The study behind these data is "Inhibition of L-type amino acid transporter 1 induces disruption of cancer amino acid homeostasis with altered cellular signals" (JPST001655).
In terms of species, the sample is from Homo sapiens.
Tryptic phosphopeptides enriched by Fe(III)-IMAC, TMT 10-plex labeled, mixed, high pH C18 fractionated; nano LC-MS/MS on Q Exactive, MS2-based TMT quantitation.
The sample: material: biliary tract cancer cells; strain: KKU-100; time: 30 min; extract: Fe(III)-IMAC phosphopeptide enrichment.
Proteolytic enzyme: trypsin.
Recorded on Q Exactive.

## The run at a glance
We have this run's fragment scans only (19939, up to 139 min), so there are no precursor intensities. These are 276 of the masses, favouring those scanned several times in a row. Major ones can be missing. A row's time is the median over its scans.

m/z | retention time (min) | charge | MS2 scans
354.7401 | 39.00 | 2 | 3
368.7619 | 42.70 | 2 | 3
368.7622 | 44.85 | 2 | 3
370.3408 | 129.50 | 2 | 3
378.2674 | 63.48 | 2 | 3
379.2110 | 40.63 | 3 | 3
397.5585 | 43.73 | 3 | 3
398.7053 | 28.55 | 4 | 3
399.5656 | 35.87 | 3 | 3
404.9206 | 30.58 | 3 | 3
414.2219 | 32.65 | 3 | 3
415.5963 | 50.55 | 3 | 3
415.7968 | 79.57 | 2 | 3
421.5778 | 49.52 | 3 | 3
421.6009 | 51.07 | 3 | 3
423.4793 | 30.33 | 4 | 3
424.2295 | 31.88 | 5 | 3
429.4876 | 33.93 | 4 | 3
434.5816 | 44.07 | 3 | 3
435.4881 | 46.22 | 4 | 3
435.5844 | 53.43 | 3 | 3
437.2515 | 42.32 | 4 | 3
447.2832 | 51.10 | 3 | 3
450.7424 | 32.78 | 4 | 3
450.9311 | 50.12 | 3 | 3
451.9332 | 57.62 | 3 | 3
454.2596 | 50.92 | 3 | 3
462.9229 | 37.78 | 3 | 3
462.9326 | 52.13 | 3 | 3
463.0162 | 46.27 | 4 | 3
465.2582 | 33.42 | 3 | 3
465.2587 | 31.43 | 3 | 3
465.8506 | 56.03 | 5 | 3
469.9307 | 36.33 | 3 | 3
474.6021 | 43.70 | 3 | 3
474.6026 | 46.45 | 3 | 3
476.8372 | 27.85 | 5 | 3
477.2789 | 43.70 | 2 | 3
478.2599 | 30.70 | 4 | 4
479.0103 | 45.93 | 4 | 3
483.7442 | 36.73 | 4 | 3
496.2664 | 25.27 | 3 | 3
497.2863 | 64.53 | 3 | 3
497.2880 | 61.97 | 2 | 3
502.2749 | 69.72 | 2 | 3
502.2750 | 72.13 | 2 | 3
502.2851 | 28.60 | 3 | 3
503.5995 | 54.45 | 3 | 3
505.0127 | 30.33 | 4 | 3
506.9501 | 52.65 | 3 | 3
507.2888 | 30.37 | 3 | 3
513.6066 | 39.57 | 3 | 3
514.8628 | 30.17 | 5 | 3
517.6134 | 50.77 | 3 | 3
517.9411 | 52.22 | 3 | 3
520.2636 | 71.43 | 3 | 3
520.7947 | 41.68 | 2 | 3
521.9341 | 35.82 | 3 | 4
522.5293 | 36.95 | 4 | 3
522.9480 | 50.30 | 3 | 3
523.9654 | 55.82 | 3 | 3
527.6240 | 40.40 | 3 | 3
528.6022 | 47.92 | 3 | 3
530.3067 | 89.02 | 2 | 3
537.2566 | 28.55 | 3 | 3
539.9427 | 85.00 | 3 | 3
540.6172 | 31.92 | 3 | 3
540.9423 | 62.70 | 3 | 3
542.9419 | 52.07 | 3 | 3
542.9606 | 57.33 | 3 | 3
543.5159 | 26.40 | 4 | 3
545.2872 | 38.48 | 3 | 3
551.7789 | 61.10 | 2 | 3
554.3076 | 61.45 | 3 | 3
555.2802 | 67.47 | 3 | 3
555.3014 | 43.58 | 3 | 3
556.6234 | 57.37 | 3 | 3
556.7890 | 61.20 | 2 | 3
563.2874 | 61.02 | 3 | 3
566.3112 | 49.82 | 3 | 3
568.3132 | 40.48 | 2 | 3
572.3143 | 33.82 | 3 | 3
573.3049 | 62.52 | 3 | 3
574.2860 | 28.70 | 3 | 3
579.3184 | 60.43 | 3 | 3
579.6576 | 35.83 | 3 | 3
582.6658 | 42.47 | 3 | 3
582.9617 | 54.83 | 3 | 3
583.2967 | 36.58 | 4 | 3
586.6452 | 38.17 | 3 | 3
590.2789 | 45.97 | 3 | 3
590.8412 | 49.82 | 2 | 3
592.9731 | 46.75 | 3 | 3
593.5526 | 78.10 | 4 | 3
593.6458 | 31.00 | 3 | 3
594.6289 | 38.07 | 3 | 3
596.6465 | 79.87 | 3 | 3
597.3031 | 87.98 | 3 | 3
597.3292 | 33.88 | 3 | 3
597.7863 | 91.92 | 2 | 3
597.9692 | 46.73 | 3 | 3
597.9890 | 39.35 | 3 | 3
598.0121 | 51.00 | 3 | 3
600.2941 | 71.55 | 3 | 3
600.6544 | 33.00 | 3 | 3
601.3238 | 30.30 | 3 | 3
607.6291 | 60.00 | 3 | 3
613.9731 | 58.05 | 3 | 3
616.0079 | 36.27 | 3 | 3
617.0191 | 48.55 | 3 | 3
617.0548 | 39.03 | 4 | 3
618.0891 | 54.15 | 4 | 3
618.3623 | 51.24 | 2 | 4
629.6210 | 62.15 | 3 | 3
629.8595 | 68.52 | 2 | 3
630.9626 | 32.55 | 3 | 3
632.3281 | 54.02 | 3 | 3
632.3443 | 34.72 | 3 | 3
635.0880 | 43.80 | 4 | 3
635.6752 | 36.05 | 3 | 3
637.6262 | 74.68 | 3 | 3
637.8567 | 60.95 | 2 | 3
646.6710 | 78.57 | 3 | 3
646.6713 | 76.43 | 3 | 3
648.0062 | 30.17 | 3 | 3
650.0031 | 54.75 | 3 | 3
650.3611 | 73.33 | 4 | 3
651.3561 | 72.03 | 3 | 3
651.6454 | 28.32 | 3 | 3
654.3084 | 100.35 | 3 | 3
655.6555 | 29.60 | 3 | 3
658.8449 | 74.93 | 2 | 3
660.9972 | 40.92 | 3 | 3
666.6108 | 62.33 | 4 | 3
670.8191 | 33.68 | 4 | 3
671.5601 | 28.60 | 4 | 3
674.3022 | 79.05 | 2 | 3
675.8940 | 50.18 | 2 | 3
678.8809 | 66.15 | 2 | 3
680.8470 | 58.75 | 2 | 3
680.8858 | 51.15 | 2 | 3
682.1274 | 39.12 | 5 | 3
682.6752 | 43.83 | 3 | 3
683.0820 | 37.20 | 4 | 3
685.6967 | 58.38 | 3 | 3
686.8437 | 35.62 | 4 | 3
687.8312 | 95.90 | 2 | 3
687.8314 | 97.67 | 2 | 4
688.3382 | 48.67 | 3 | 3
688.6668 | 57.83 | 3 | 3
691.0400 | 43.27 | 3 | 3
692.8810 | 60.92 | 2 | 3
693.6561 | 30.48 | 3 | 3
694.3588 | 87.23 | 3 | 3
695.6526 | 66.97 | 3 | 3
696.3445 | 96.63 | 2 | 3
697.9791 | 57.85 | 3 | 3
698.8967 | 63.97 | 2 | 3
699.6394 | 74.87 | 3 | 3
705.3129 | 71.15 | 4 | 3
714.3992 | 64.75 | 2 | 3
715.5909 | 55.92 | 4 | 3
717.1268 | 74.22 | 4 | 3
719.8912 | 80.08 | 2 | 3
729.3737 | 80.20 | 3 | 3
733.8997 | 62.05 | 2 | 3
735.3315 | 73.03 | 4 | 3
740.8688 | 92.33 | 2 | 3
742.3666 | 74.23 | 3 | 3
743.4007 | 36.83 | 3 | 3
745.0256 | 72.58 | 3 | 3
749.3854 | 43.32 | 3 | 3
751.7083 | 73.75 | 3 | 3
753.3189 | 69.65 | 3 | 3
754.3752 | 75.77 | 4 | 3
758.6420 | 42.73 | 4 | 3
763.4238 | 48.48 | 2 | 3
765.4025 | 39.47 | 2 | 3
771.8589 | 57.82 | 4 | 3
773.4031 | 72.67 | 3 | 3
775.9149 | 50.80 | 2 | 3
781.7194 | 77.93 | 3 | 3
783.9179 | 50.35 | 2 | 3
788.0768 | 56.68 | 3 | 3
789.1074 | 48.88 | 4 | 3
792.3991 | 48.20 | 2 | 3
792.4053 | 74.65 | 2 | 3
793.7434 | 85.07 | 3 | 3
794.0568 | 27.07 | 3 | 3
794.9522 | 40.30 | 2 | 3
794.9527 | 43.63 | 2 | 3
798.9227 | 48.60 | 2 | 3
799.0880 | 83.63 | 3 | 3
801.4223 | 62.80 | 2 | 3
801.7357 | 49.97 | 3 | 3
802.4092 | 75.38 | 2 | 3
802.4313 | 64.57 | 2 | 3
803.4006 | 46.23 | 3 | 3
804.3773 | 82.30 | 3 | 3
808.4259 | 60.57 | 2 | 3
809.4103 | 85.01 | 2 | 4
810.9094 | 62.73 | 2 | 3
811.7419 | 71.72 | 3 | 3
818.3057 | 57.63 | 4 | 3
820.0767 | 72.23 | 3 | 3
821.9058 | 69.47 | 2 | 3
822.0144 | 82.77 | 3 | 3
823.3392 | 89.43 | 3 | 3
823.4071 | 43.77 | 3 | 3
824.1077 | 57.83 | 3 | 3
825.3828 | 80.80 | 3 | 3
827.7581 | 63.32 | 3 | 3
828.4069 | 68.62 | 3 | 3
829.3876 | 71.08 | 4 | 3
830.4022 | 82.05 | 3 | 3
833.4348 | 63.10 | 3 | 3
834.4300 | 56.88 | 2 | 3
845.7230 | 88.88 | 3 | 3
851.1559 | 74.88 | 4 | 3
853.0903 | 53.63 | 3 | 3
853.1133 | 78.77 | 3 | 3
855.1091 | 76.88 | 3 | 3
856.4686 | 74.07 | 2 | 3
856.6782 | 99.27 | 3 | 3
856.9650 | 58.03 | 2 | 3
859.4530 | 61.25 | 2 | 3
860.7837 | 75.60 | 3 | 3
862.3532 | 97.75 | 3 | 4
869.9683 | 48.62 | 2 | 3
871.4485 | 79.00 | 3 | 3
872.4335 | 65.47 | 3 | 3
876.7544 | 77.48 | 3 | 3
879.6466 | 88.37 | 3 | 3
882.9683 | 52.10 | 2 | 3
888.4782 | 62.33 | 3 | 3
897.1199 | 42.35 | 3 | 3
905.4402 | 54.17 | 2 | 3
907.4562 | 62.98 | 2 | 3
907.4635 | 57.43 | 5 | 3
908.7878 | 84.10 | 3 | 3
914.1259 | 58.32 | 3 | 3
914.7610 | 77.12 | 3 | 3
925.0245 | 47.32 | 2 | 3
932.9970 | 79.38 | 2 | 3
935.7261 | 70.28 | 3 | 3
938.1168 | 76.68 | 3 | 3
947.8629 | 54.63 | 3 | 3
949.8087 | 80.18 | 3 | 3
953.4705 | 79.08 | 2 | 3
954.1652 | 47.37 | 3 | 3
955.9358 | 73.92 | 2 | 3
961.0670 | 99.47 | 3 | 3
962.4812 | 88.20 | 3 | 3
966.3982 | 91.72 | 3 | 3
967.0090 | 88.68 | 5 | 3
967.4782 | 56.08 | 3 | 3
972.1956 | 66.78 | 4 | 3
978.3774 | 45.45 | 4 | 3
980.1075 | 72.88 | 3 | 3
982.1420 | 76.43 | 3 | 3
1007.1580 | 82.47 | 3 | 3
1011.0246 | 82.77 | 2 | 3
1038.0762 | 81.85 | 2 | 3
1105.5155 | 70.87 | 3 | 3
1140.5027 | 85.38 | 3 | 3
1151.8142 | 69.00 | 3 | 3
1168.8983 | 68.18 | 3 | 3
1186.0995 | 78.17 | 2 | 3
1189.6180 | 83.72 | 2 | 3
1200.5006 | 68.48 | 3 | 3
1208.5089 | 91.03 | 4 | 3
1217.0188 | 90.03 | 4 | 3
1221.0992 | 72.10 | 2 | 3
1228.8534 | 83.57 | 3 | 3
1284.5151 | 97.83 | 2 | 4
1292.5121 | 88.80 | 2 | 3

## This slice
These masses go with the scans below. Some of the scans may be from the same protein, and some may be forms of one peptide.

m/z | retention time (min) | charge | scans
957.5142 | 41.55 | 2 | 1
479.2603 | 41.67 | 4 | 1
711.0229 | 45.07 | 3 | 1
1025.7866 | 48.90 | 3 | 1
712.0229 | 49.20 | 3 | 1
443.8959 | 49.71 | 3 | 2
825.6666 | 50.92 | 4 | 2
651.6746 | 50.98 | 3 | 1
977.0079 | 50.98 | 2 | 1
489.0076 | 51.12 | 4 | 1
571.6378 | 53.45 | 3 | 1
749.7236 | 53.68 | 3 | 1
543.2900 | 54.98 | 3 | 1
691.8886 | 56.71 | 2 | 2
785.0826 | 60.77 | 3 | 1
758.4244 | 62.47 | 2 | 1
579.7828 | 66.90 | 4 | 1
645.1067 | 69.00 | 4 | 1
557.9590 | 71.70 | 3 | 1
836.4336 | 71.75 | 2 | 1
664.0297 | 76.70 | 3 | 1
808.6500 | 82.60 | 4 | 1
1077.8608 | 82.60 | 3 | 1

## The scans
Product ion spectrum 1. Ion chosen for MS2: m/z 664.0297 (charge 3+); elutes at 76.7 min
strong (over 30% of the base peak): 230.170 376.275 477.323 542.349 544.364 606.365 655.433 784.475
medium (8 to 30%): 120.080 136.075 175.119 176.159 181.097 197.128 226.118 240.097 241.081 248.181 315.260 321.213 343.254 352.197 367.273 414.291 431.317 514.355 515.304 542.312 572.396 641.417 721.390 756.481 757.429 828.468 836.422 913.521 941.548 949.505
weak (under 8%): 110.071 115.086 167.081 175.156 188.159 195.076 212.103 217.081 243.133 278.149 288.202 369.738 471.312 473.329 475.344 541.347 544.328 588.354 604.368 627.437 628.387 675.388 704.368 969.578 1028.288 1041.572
Peak annotations:
376.275,y1
477.323,y2
606.365,y3
721.390,y4
836.422,y5
949.505,y6
343.254,b1
414.291,b2
542.349,b3
655.433,b4
784.475,b5
913.521,b6
1041.572,b7
588.354,y3-H2O
704.368,y4-NH3
352.197,y4-H2O 2+
315.260,a1
514.355,a3
627.437,a4
756.481,a5
243.133,internal LE
230.170,tag ion
Possible sequences:
  [TMT6plex]-IAQLEEQLDN[Deamidated]ETK[TMT6plex]: 99%

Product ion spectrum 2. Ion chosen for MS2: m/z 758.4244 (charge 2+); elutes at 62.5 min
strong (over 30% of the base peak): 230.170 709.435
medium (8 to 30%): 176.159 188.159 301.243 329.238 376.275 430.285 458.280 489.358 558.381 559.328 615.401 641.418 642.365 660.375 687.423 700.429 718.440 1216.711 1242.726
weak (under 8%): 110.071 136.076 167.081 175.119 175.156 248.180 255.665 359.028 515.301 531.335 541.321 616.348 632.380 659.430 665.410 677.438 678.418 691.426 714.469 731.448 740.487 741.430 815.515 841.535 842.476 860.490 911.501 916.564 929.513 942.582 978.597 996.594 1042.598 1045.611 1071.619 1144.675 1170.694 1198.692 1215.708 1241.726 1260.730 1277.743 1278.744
Peak annotations:
376.275,y1
489.358,y2
329.238,b1
458.280,b2
559.328,b3
660.375,b4
860.490,b6
558.381,y3-H3PO4
659.430,y4-H3PO4
541.321,b3-H2O
642.365,b4-H2O
741.430,b5-H2O
842.476,b6-H2O
929.513,b7-H3PO4
1042.598,b8-H3PO4
301.243,a1
430.285,a2
531.335,a3
632.380,a4
709.435,prec-H3PO4 2+
230.170,tag ion
Possible sequences:
  [TMT6plex]-VETTVTS[Phospho]LK[TMT6plex]: 98%

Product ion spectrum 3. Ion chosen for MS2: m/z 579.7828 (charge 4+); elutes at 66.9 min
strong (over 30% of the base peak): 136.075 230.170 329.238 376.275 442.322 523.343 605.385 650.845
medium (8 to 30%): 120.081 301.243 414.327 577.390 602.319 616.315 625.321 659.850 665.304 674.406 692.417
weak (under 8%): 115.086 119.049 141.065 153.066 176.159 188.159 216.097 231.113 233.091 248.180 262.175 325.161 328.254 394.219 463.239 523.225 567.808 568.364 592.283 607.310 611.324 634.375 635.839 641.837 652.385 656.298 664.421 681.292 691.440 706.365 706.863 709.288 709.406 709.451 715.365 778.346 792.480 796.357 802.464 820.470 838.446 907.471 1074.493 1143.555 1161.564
Peak annotations:
376.275,y1
523.343,y2
262.175,y2 2+
652.385,y3
709.406,y4
838.446,y5
329.238,b1
442.322,b2
605.385,b3
692.417,b4
820.470,b5
634.375,y3-H2O
907.471,y6-H3PO4
567.808,y8-H3PO4 2+
674.406,b4-H2O
802.464,b5-H2O
301.243,a1
414.327,a2
577.390,a3
664.421,a4
792.480,a5
216.097,internal SQ
120.081,imm(F)
136.075,imm(Y)
230.170,tag ion
Possible sequences:
  [TMT6plex]-VIYSQPS[Phospho]ARS[Phospho]EGEFK[TMT6plex]: 85%
  [TMT6plex]-VIYS[Phospho]QPSARS[Phospho]EGEFK[TMT6plex]: 10%

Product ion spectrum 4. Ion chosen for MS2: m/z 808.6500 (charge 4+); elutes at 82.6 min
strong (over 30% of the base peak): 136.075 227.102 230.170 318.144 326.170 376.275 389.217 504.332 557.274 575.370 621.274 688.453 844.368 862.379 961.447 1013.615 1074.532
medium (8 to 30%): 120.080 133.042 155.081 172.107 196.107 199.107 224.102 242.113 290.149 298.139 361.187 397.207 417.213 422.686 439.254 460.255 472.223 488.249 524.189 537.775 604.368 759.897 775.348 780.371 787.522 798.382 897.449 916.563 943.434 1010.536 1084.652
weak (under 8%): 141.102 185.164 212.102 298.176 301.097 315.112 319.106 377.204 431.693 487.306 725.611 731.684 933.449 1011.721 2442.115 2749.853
Peak annotations:
376.275,y1
504.332,y2
575.370,y3
688.453,y4
787.522,y5
916.563,y6
1013.615,y7
1084.652,y8
377.204,b1
621.274,b3
775.348,b5
862.379,b6
961.447,b7
1074.532,b8
487.306,y2-NH3
557.274,b3-CH4SO
798.382,b6-CH4SO
844.368,b6-H2O
897.449,b7-CH4SO
943.434,b7-H2O
1010.536,b8-CH4SO
933.449,a7
155.081,internal PG
199.107,internal PE-CO
224.102,internal PGS-H2O
227.102,internal PE
242.113,internal PGS
298.139,internal APE
318.144,internal PGY
326.170,internal PEV
397.207,internal VAPE
417.213,internal PGYV
439.254,internal PEVL
488.249,internal PGYVA
133.042,imm(C(cam))
136.075,imm(Y)
230.170,tag ion
Possible sequences:
  [TMT6plex]-M[Oxidation]EDPGSVLSTAC[Carbamidomethyl]GT[Phospho]PGYVAPEVLAQK[TMT6plex]: 55%
  [TMT6plex]-M[Oxidation]EDPGSVLST[Phospho]AC[Carbamidomethyl]GTPGYVAPEVLAQK[TMT6plex]: 20%
  [TMT6plex]-M[Oxidation]EDPGSVLS[Phospho]TAC[Carbamidomethyl]GTPGYVAPEVLAQK[TMT6plex]: 15%

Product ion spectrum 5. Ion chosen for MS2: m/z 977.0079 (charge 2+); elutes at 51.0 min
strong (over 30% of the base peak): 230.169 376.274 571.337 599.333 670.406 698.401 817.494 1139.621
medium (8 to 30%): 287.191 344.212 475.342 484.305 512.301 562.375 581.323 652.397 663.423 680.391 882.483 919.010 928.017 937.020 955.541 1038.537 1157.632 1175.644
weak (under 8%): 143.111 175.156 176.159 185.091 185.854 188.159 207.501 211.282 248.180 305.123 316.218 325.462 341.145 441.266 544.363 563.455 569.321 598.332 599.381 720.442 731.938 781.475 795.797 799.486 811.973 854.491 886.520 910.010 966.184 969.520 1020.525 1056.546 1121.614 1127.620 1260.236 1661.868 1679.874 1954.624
Peak annotations:
376.274,y1
475.342,y2
562.375,y3
663.423,y4
720.442,y5
817.494,y6
287.191,b1
344.212,b2
441.266,b3
512.301,b4
599.333,b5
698.401,b6
882.483,b8
969.520,b9
544.363,y3-H2O
799.486,y6-H2O
886.520,y7-H3PO4
1157.632,y10-H3PO4
581.323,b5-H2O
680.391,b6-H2O
1038.537,b10-H3PO4
316.218,a2
484.305,a4
571.337,a5
670.406,a6
854.491,a8
928.017,prec-H3PO4 2+
185.091,internal PS
230.169,tag ion
Possible sequences:
  [TMT6plex]-GGPASVPSSS[Phospho]PGTSVK[TMT6plex]: 99%

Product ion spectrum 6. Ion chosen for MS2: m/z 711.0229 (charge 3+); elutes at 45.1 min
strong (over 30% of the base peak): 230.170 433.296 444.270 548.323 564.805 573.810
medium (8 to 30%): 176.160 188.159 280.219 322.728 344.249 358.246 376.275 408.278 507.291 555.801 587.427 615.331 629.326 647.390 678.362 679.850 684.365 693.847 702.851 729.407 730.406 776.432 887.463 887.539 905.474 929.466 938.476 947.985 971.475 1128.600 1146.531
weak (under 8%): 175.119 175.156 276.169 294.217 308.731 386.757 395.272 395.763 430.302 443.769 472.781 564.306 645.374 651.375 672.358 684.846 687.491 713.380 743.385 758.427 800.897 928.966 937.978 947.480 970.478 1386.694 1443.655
Peak annotations:
376.275,y1
433.296,y2
548.323,y3
647.390,y4
776.432,y5
905.474,y6
587.427,b1
294.217,b1 2+
322.728,b2 2+
358.246,b3 2+
386.757,b4 2+
887.539,b5
444.270,b5 2+
472.781,b6 2+
758.427,y5-H2O
887.463,y6-H2O
507.291,b7-H3PO4 2+
1128.600,b8-H3PO4
564.805,b8-H3PO4 2+
629.326,b9-H3PO4 2+
1386.694,b10-H3PO4
693.847,b10-H3PO4 2+
743.385,b11-H3PO4 2+
800.897,b12-H3PO4 2+
687.491,a3
678.362,prec-H3PO4 3+
230.170,tag ion
Possible sequences:
  [TMT6plex]-K[TMT6plex]GAGDGS[Phospho]DEEVDGK[TMT6plex]: 99%

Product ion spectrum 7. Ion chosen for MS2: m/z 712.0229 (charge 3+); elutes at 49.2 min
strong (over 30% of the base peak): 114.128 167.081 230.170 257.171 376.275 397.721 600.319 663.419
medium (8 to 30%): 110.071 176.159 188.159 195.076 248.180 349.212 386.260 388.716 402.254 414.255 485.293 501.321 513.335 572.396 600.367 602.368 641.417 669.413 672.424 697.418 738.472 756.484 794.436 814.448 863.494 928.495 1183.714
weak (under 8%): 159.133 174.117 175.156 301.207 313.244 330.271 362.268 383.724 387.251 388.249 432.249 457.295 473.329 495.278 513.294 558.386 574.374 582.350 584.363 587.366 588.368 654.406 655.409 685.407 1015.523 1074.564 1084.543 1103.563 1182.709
Peak annotations:
376.275,y1
513.335,y2
257.171,y2 2+
600.367,y3
697.418,y4
349.212,y4 2+
414.255,b2
485.293,b3
600.319,b4
814.448,b6
928.495,b7
1015.523,b8
582.350,y3-H2O
383.724,y5-H3PO4 2+
863.494,y6-H3PO4
432.249,y6-H3PO4 2+
1084.543,b9-H2O
386.260,a2
457.295,a3
110.071,imm(H)
230.170,tag ion
Possible sequences:
  [TMT6plex]-PSADLTNSSAPS[Phospho]PSHK[TMT6plex]: 98%

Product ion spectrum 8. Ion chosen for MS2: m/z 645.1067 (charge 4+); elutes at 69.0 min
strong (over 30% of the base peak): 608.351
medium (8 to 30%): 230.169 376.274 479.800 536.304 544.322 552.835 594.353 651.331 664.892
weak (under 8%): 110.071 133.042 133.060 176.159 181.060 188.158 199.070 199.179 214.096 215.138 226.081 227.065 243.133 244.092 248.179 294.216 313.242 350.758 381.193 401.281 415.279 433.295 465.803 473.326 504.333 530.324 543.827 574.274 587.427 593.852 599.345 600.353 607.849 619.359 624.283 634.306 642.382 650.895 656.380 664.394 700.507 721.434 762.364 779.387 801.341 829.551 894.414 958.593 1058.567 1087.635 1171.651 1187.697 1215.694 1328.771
Peak annotations:
376.274,y1
536.304,y2
651.331,y3
779.387,y4
894.414,y5
587.427,b1
294.216,b1 2+
700.507,b2
350.758,b2 2+
829.551,b3
415.279,b3 2+
958.593,b4
479.800,b4 2+
1087.635,b5
544.322,b5 2+
1215.694,b6
608.351,b6 2+
1328.771,b7
664.892,b7 2+
721.434,b8 2+
634.306,y3-NH3
762.364,y4-NH3
599.345,b6-H2O 2+
656.380,b7-NH3 2+
1187.697,a6
215.138,internal LE-CO
243.133,internal LE
244.092,internal DQ
133.042,imm(C(cam))
230.169,tag ion
Possible sequences:
  [TMT6plex]-K[TMT6plex]LEEEQIILEDQN[Deamidated]C[Carbamidomethyl]K[TMT6plex]: 99%

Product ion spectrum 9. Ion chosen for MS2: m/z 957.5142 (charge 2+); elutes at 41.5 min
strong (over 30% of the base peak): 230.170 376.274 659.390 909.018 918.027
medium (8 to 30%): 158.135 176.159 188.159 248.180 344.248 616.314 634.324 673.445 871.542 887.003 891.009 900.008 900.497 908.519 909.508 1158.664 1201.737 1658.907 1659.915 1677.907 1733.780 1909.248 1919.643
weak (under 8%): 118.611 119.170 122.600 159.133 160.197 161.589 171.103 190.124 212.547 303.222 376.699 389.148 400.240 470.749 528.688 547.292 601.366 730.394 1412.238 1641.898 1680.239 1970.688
Peak annotations:
376.274,y1
659.390,y4
547.292,b3
634.324,b4
400.240,b2-H2O
616.314,b4-H2O
303.222,a1
908.519,prec-H3PO4 2+
230.170,tag ion
Possible sequences:
  [TMT6plex]-TSESPS[Phospho]K[TMT6plex]PGEK[TMT6plex]: 75%
  [TMT6plex]-TSES[Phospho]PSK[TMT6plex]PGEK[TMT6plex]: 10%

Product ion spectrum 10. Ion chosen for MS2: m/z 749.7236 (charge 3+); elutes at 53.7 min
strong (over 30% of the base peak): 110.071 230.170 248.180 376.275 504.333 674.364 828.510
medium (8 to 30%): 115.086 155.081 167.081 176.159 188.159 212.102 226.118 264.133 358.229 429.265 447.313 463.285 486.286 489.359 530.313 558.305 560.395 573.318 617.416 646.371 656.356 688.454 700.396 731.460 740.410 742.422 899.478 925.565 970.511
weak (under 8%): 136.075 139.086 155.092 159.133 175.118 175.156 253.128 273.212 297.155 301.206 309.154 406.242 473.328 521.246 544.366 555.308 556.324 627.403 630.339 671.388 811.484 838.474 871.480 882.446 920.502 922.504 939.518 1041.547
Peak annotations:
376.275,y1
447.313,y2
504.333,y3
617.416,y4
731.460,y5
828.510,y6
925.565,y7
463.285,y7 2+
358.229,b1
486.286,b2
573.318,b3
674.364,b4
899.478,b6
970.511,b7
1041.547,b8
811.484,y6-NH3
406.242,y6-NH3 2+
555.308,b3-H2O
656.356,b4-H2O
882.446,b6-NH3
646.371,a4
871.480,a6
297.155,internal PQA
309.154,internal PPN
230.170,tag ion
Possible sequences:
  [TMT6plex]-QQSTPQAANS[Phospho]PPNLGAK[TMT6plex]: 99%

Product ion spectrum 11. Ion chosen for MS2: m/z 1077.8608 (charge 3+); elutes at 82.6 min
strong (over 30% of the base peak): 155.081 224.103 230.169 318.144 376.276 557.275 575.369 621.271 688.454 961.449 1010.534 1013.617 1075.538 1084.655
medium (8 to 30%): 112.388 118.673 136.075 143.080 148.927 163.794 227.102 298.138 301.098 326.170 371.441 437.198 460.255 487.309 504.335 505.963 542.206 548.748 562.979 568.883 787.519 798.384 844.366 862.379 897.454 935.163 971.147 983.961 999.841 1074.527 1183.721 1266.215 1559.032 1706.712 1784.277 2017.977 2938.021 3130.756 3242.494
Peak annotations:
376.276,y1
504.335,y2
575.369,y3
688.454,y4
787.519,y5
1013.617,y7
1084.655,y8
1183.721,y9
621.271,b3
862.379,b6
961.449,b7
1074.527,b8
487.309,y2-NH3
557.275,b3-CH4SO
798.384,b6-CH4SO
844.366,b6-H2O
897.454,b7-CH4SO
1010.534,b8-CH4SO
155.081,internal PG
227.102,internal PE
298.138,internal APE
318.144,internal PGY
326.170,internal PEV
136.075,imm(Y)
230.169,tag ion
1075.538,b8 iso1
Possible sequences:
  [TMT6plex]-M[Oxidation]EDPGSVLSTAC[Carbamidomethyl]GT[Phospho]PGYVAPEVLAQK[TMT6plex]: 35%
  [TMT6plex]-M[Oxidation]EDPGSVLS[Phospho]TAC[Carbamidomethyl]GTPGYVAPEVLAQK[TMT6plex]: 30%
  [TMT6plex]-M[Oxidation]EDPGSVLST[Phospho]AC[Carbamidomethyl]GTPGYVAPEVLAQK[TMT6plex]: 20%

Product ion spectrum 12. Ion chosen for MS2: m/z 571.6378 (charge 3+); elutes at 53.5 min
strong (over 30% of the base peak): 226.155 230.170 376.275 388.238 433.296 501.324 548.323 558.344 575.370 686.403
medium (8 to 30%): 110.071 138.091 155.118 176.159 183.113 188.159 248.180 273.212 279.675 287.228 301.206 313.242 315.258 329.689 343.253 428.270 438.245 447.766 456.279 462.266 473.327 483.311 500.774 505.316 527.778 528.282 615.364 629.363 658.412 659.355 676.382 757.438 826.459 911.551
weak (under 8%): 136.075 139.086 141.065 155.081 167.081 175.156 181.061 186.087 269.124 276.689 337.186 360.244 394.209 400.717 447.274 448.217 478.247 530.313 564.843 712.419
Peak annotations:
376.275,y1
433.296,y2
548.323,y3
676.382,y4
301.206,b1
388.238,b2
501.324,b3
558.344,b4
686.403,b5
757.438,b6
530.313,y3-H2O
659.355,y4-NH3
483.311,b3-H2O
826.459,b7-H3PO4
273.212,a1
360.244,a2
473.327,a3
186.087,internal GQ
230.170,tag ion
Possible sequences:
  [TMT6plex]-ASLGQAS[Phospho]IQN[Deamidated]GK[TMT6plex]: 90%

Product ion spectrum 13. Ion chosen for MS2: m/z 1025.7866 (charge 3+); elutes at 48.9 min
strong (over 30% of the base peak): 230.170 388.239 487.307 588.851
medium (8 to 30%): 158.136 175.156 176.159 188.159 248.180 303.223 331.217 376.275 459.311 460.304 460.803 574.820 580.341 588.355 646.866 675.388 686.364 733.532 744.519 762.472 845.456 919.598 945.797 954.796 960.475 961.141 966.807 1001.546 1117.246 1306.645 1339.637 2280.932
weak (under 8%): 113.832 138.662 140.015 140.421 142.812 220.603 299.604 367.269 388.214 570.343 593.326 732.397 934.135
Peak annotations:
376.275,y1
733.532,y2
367.269,y2 2+
919.598,y4
460.304,y4 2+
588.851,y6 2+
732.397,y9 2+
331.217,b1
388.239,b2
487.307,b3
588.355,b4
675.388,b5
580.341,y6-NH3 2+
570.343,b4-H2O
845.456,b7-H3PO4
960.475,b8-H3PO4
303.223,a1
459.311,a3
230.170,tag ion
Possible sequences:
  [TMT6plex]-TGVTSTS[Phospho]DS[Phospho]EEEGDDQEGEK[TMT6plex]K[TMT6plex]: 60%
  [TMT6plex]-TGVTST[Phospho]SDS[Phospho]EEEGDDQEGEK[TMT6plex]K[TMT6plex]: 35%

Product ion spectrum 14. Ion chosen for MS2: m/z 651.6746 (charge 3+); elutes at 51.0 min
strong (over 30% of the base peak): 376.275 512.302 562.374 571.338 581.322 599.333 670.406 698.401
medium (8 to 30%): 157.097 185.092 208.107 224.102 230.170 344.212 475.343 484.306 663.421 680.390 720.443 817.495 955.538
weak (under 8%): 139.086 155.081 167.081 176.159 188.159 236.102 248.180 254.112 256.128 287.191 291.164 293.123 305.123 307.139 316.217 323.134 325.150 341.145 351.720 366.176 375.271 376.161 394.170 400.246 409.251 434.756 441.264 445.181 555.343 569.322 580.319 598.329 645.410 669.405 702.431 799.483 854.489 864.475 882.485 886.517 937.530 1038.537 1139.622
The same neutral mass as scan 5, at another charge and at about the same time. Recurring here: that scan's b6, b8, y1, y2, y3, y4, y5 and y6.
Peak annotations:
376.275,y1
475.343,y2
562.374,y3
663.421,y4
720.443,y5
817.495,y6
409.251,y6 2+
287.191,b1
344.212,b2
441.264,b3
512.302,b4
599.333,b5
698.401,b6
882.485,b8
645.410,y4-H2O
702.431,y5-H2O
351.720,y5-H2O 2+
799.483,y6-H2O
400.246,y6-H2O 2+
886.517,y7-H3PO4
581.322,b5-H2O
680.390,b6-H2O
864.475,b8-H2O
1038.537,b10-H3PO4
316.217,a2
484.306,a4
571.338,a5
670.406,a6
854.489,a8
155.081,internal GP
157.097,internal PS-CO
167.081,internal PS-H2O
185.092,internal PS
256.128,internal PAS
230.170,tag ion
Possible sequences:
  [TMT6plex]-GGPASVPSSS[Phospho]PGTSVK[TMT6plex]: 85%
  [TMT6plex]-GGPASVPSS[Phospho]SPGTSVK[TMT6plex]: 10%

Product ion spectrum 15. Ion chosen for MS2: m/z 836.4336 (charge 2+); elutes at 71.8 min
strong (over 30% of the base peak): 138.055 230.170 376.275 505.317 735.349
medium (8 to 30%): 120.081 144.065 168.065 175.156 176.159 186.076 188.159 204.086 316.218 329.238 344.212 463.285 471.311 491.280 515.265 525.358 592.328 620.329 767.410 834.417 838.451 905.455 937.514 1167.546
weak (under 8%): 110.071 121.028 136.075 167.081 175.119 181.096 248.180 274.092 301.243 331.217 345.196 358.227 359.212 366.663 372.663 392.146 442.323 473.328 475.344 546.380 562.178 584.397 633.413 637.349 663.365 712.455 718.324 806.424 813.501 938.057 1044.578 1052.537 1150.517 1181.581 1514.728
Peak annotations:
376.275,y1
505.317,y2
767.410,y4
838.451,y5
937.514,y6
1181.581,y8
344.212,b1
491.280,b2
620.329,b3
735.349,b4
834.417,b5
905.455,b6
1167.546,b8
718.324,b4-NH3
1150.517,b8-NH3
316.218,a1
463.285,a2
592.328,a3
806.424,a5
392.146,internal FED
120.081,imm(F)
230.170,tag ion
Possible sequences:
  [TMT6plex]-NFEDVAFDEK[TMT6plex]: 99%

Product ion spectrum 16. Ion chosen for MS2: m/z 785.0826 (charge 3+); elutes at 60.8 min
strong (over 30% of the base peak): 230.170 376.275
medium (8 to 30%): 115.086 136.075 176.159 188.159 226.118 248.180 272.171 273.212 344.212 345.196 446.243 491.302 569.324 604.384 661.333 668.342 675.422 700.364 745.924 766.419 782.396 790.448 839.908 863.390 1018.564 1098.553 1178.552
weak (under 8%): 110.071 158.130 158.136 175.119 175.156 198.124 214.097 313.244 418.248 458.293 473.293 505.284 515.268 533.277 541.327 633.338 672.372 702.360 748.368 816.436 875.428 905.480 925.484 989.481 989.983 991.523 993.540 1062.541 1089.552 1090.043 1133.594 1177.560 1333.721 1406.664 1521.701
Peak annotations:
376.275,y1
491.302,y2
604.384,y3
675.422,y4
790.448,y5
905.480,y6
1018.564,y7
1133.594,y8
745.924,y9 2+
345.196,b1
446.243,b2
533.277,b3
661.333,b4
748.368,b5
863.390,b6
668.342,b8 2+
782.396,b10 2+
839.908,b11 2+
875.428,b12 2+
989.481,b14 2+
473.293,y2-H2O
515.268,b3-H2O
418.248,a2
505.284,a3
633.338,a4
230.170,tag ion
989.983,b14 2+ iso1
Possible sequences:
  [TMT6plex]-DTSQSDK[TMT6plex]DLDDALDK[TMT6plex]: 99%

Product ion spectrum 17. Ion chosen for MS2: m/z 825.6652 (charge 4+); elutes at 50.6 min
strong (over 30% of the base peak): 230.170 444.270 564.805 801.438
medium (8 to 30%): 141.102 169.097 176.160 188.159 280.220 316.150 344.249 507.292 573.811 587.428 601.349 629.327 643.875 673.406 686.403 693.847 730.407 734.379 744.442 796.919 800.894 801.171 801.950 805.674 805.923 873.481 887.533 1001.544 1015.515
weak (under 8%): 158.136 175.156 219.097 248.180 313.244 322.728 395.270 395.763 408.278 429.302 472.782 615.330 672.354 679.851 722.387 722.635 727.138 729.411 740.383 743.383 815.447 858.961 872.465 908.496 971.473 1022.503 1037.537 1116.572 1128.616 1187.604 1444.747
Relative to scan 6, the neutral mass is about 1168.58 Da heavier. The peaks in common include that scan's b1, b2 2+, b5, b5 2+ and b6 2+.
Peak annotations:
219.097,y2
316.150,y3
673.406,y4
744.442,y5
873.481,y6
1001.544,y8
1116.572,y9
1187.604,y10
858.961,y13 2+
908.496,y14 2+
1037.537,y16 2+
587.428,b1
322.728,b2 2+
887.533,b5
444.270,b5 2+
472.782,b6 2+
507.292,b7-H3PO4 2+
564.805,b8-H3PO4 2+
629.327,b9-H3PO4 2+
693.847,b10-H3PO4 2+
743.383,b11-H3PO4 2+
800.894,b12-H3PO4 2+
801.171,prec-H3PO4 4+
141.102,internal PA-CO
169.097,internal PA
429.302,internal K[TMT6plex]A
601.349,internal DGK[TMT6plex]A
230.170,tag ion
Possible sequences:
  [TMT6plex]-K[TMT6plex]GAGDGS[Phospho]DEEVDGK[TMT6plex]ADGAEAK[TMT6plex]PAE: 99%

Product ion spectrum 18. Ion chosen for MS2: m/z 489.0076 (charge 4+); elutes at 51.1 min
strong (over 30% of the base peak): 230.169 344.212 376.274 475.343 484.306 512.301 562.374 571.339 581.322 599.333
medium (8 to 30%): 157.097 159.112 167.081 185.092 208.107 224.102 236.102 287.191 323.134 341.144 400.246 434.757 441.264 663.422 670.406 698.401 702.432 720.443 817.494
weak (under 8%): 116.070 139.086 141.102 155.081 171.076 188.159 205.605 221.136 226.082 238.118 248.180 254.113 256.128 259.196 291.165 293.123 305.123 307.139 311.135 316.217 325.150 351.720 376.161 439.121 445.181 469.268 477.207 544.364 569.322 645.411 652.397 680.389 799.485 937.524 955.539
The same neutral mass as scan 5, at another charge and at about the same time. Recurring here: scan 5's b5, b6, y1, y2, y3, y4, y5 and y6.
Peak annotations:
376.274,y1
475.343,y2
562.374,y3
663.422,y4
720.443,y5
817.494,y6
287.191,b1
344.212,b2
441.264,b3
512.301,b4
599.333,b5
698.401,b6
544.364,y3-H2O
645.411,y4-H2O
702.432,y5-H2O
351.720,y5-H2O 2+
799.485,y6-H2O
400.246,y6-H2O 2+
581.322,b5-H2O
680.389,b6-H2O
259.196,a1
316.217,a2
484.306,a4
571.339,a5
670.406,a6
155.081,internal GP
157.097,internal PS-CO
167.081,internal PS-H2O
185.092,internal PS
238.118,internal PAS-H2O
256.128,internal PAS
439.121,internal PSSS[Phospho]
230.169,tag ion
Possible sequences:
  [TMT6plex]-GGPASVPSSS[Phospho]PGTSVK[TMT6plex]: 65%
  [TMT6plex]-GGPASVPS[Phospho]SSPGTSVK[TMT6plex]: 20%
  [TMT6plex]-GGPASVPSS[Phospho]SPGTSVK[TMT6plex]: 15%

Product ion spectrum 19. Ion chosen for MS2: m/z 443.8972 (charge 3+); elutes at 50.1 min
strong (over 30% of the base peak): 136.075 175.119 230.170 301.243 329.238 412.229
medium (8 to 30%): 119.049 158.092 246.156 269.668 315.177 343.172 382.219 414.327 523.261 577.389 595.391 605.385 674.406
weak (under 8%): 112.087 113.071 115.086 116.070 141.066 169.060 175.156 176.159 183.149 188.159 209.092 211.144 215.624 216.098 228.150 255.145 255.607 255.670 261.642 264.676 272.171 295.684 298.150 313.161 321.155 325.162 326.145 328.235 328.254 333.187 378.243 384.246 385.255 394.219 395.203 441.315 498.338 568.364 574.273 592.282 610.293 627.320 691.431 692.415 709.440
Against scan 3, this peptide measures about 986.43 Da lighter. Shared peaks include that scan's b1, b3 and b4.
Peak annotations:
175.119,y1
246.156,y2
255.607,y4 2+
329.238,b1
605.385,b3
692.415,b4
158.092,y1-NH3
315.177,y3-H3PO4
412.229,y4-H3PO4
627.320,y6-H3PO4
674.406,b4-H2O
301.243,a1
414.327,a2
577.389,a3
216.098,internal SQ
112.087,imm(R-NH3)
136.075,imm(Y)
230.170,tag ion
Possible sequences:
  [TMT6plex]-VIYSQPS[Phospho]AR: 95%

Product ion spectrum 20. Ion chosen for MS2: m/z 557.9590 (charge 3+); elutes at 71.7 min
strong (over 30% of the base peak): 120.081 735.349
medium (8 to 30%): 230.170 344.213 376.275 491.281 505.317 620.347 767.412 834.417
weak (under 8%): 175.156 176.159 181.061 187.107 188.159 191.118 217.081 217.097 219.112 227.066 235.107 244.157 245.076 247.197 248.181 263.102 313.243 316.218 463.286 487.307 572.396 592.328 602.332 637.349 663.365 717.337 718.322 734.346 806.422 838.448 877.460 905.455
The same neutral mass as scan 15, in a different charge state and at about the same time. The peaks in common include scan 15's b2, b4, b5, b6, y1, y2, y4 and y5.
Peak annotations:
376.275,y1
505.317,y2
620.347,y3
767.412,y4
838.448,y5
344.213,b1
491.281,b2
735.349,b4
834.417,b5
905.455,b6
487.307,y2-H2O
244.157,y2-H2O 2+
602.332,y3-H2O
717.337,b4-H2O
718.322,b4-NH3
316.218,a1
463.286,a2
592.328,a3
806.422,a5
877.460,a6
191.118,internal AF-CO
217.081,internal ED-CO
219.112,internal AF
227.066,internal ED-H2O
235.107,internal FD-CO
245.076,internal ED
263.102,internal FD
120.081,imm(F)
230.170,tag ion
Possible sequences:
  [TMT6plex]-NFEDVAFDEK[TMT6plex]: 99%

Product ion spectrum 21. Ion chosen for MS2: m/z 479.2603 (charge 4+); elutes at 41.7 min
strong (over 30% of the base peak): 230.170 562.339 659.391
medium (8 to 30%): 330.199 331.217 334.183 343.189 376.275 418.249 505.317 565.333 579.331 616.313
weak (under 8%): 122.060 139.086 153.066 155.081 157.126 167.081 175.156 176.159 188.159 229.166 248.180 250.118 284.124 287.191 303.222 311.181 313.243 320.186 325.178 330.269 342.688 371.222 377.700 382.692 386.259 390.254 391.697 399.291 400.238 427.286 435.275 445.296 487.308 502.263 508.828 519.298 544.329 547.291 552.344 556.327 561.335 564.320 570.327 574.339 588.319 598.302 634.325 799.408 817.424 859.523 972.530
Peak annotations:
376.275,y1
505.317,y2
562.339,y3
659.391,y4
330.199,y4 2+
508.828,y5 2+
552.344,y6 2+
342.688,y8 4+
331.217,b1
418.249,b2
547.291,b3
487.308,y2-H2O
544.329,y3-H2O
400.238,b2-H2O
616.313,b4-H3PO4
579.331,b7-H3PO4 2+
303.222,a1
390.254,a2
519.298,a3
155.081,internal PG
284.124,internal PGE
427.286,internal SK[TMT6plex]-H2O
445.296,internal SK[TMT6plex]
230.170,tag ion
Possible sequences:
  [TMT6plex]-TSES[Phospho]PSK[TMT6plex]PGEK[TMT6plex]: 85%
  [TMT6plex]-TSESPS[Phospho]K[TMT6plex]PGEK[TMT6plex]: 15%

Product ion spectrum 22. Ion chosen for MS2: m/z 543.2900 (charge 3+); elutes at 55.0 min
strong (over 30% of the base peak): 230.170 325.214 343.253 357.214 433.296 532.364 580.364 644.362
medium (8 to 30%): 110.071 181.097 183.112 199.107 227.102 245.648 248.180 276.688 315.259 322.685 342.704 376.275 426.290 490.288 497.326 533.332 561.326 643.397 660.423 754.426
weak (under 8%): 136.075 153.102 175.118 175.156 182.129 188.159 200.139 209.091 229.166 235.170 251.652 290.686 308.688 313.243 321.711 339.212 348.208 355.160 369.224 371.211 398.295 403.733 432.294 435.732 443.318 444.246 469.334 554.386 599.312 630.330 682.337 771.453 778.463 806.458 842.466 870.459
Peak annotations:
376.275,y1
433.296,y2
532.364,y3
660.423,y4
343.253,b1
490.288,b2
561.326,b3
643.397,y4-NH3
771.453,y5-H2O
426.290,b2-CH4SO
497.326,b3-CH4SO
644.362,b4-H3PO4
870.459,b6-H3PO4
315.259,a1
533.332,a3
199.107,internal PE-CO
209.091,internal PE-H2O
227.102,internal PE
355.160,internal PEQ
230.170,tag ion
Possible sequences:
  [TMT6plex]-IM[Oxidation]AT[Phospho]PEQVGK[TMT6plex]: 99%

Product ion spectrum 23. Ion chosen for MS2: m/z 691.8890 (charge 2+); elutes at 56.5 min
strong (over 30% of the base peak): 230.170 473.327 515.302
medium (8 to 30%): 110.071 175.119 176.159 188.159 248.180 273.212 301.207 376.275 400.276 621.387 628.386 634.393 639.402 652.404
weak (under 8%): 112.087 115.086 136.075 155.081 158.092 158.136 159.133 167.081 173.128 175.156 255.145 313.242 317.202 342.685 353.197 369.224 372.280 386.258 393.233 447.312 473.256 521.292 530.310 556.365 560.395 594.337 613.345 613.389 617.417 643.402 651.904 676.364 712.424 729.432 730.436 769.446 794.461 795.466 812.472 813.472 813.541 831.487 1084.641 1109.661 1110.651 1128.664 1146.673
Peak annotations:
376.275,y1
473.327,y2
301.207,b1
400.276,b2
515.302,b3
628.386,b4
729.432,b5
556.365,y3-H3PO4
812.472,b6-H3PO4
273.212,a1
372.280,a2
230.170,tag ion
813.472,b6-H3PO4 iso1
Possible sequences:
  [TMT6plex]-AVDITT[Phospho]PK[TMT6plex]: 99%

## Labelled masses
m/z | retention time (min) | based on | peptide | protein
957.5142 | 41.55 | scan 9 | [TMT6plex]-TSESPS[Phospho]K[TMT6plex]PGEK[TMT6plex] (site uncertain) | CAST
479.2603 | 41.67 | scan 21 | [TMT6plex]-TSES[Phospho]PSK[TMT6plex]PGEK[TMT6plex] (site uncertain) | CAST
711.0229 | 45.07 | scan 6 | [TMT6plex]-K[TMT6plex]GAGDGS[Phospho]DEEVDGK[TMT6plex] | MYH9
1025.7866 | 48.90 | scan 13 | [TMT6plex]-TGVTSTS[Phospho]DS[Phospho]EEEGDDQEGEK[TMT6plex]K[TMT6plex] (site uncertain) | PSIP1
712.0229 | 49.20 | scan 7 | [TMT6plex]-PSADLTNSSAPS[Phospho]PSHK[TMT6plex] | MARK2
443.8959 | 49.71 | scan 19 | [TMT6plex]-VIYSQPS[Phospho]AR | F11R
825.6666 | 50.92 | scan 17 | [TMT6plex]-K[TMT6plex]GAGDGS[Phospho]DEEVDGK[TMT6plex]ADGAEAK[TMT6plex]PAE | MYH9
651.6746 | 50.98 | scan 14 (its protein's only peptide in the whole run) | [TMT6plex]-GGPASVPSSS[Phospho]PGTSVK[TMT6plex] (site uncertain) | DYNC1LI2 (rests on one peptide)
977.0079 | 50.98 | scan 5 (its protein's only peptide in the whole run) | [TMT6plex]-GGPASVPSSS[Phospho]PGTSVK[TMT6plex] | DYNC1LI2 (rests on one peptide)
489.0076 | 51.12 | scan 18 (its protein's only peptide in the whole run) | [TMT6plex]-GGPASVPSSS[Phospho]PGTSVK[TMT6plex] (site uncertain) | DYNC1LI2 (rests on one peptide)
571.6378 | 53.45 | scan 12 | [TMT6plex]-ASLGQAS[Phospho]IQN[Deamidated]GK[TMT6plex] | MARK2
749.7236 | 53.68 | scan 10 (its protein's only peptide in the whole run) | [TMT6plex]-QQSTPQAANS[Phospho]PPNLGAK[TMT6plex] | KDM3A (rests on one peptide)
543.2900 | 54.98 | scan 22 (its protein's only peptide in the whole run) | [TMT6plex]-IM[Oxidation]AT[Phospho]PEQVGK[TMT6plex] | XRCC6 (rests on one peptide)
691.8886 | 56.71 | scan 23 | [TMT6plex]-AVDITT[Phospho]PK[TMT6plex] | PSIP1
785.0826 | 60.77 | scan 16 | [TMT6plex]-DTSQSDK[TMT6plex]DLDDALDK[TMT6plex] | CAST (or a close relative)
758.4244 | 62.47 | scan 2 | [TMT6plex]-VETTVTS[Phospho]LK[TMT6plex] | TPD52L1
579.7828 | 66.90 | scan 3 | [TMT6plex]-VIYSQPS[Phospho]ARS[Phospho]EGEFK[TMT6plex] (site uncertain) | F11R
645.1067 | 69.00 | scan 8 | [TMT6plex]-K[TMT6plex]LEEEQIILEDQN[Deamidated]C[Carbamidomethyl]K[TMT6plex] | MYH9
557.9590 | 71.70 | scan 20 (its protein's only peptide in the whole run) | [TMT6plex]-NFEDVAFDEK[TMT6plex] | P4HB (rests on one peptide)
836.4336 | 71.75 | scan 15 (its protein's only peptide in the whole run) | [TMT6plex]-NFEDVAFDEK[TMT6plex] | P4HB (rests on one peptide)
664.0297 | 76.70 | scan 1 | [TMT6plex]-IAQLEEQLDN[Deamidated]ETK[TMT6plex] | MYH9
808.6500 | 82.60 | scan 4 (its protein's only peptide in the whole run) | [TMT6plex]-M[Oxidation]EDPGSVLSTAC[Carbamidomethyl]GT[Phospho]PGYVAPEVLAQK[TMT6plex] (site uncertain) | CAMK1 (rests on one peptide)
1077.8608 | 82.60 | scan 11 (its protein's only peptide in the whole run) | [TMT6plex]-M[Oxidation]EDPGSVLSTAC[Carbamidomethyl]GT[Phospho]PGYVAPEVLAQK[TMT6plex] (site uncertain) | CAMK1 (rests on one peptide)

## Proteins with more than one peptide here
- Scans 1, 6, 8 and 17: 4 peptides of Myosin-9 (MYH9, P35579). These scans cover residues 975-989, 1816-1828 and 1937-1960 of its 1960 residues.
- Scans 3 and 19: 2 peptides of Junctional adhesion molecule A (F11R, Q9Y624). These scans cover residues 278-292 of its 299 residues.
- Scans 7 and 12: 2 peptides of Serine/threonine-protein kinase MARK2 (MARK2, Q7KZI7). These scans cover residues 379-394 and 492-503 of its 788 residues.
- Scans 9, 16 and 21: 2 peptides of Isoform 5 of Calpastatin (CAST, P20810-5). These scans cover residues 31-41 and 607-621 of its 756 residues. 1 of the peptides could also come from a close relative.
- Scans 13 and 23: 2 peptides of PC4 and SFRS1-interacting protein (PSIP1, O75475). These scans cover residues 136-143 and 267-287 of its 530 residues.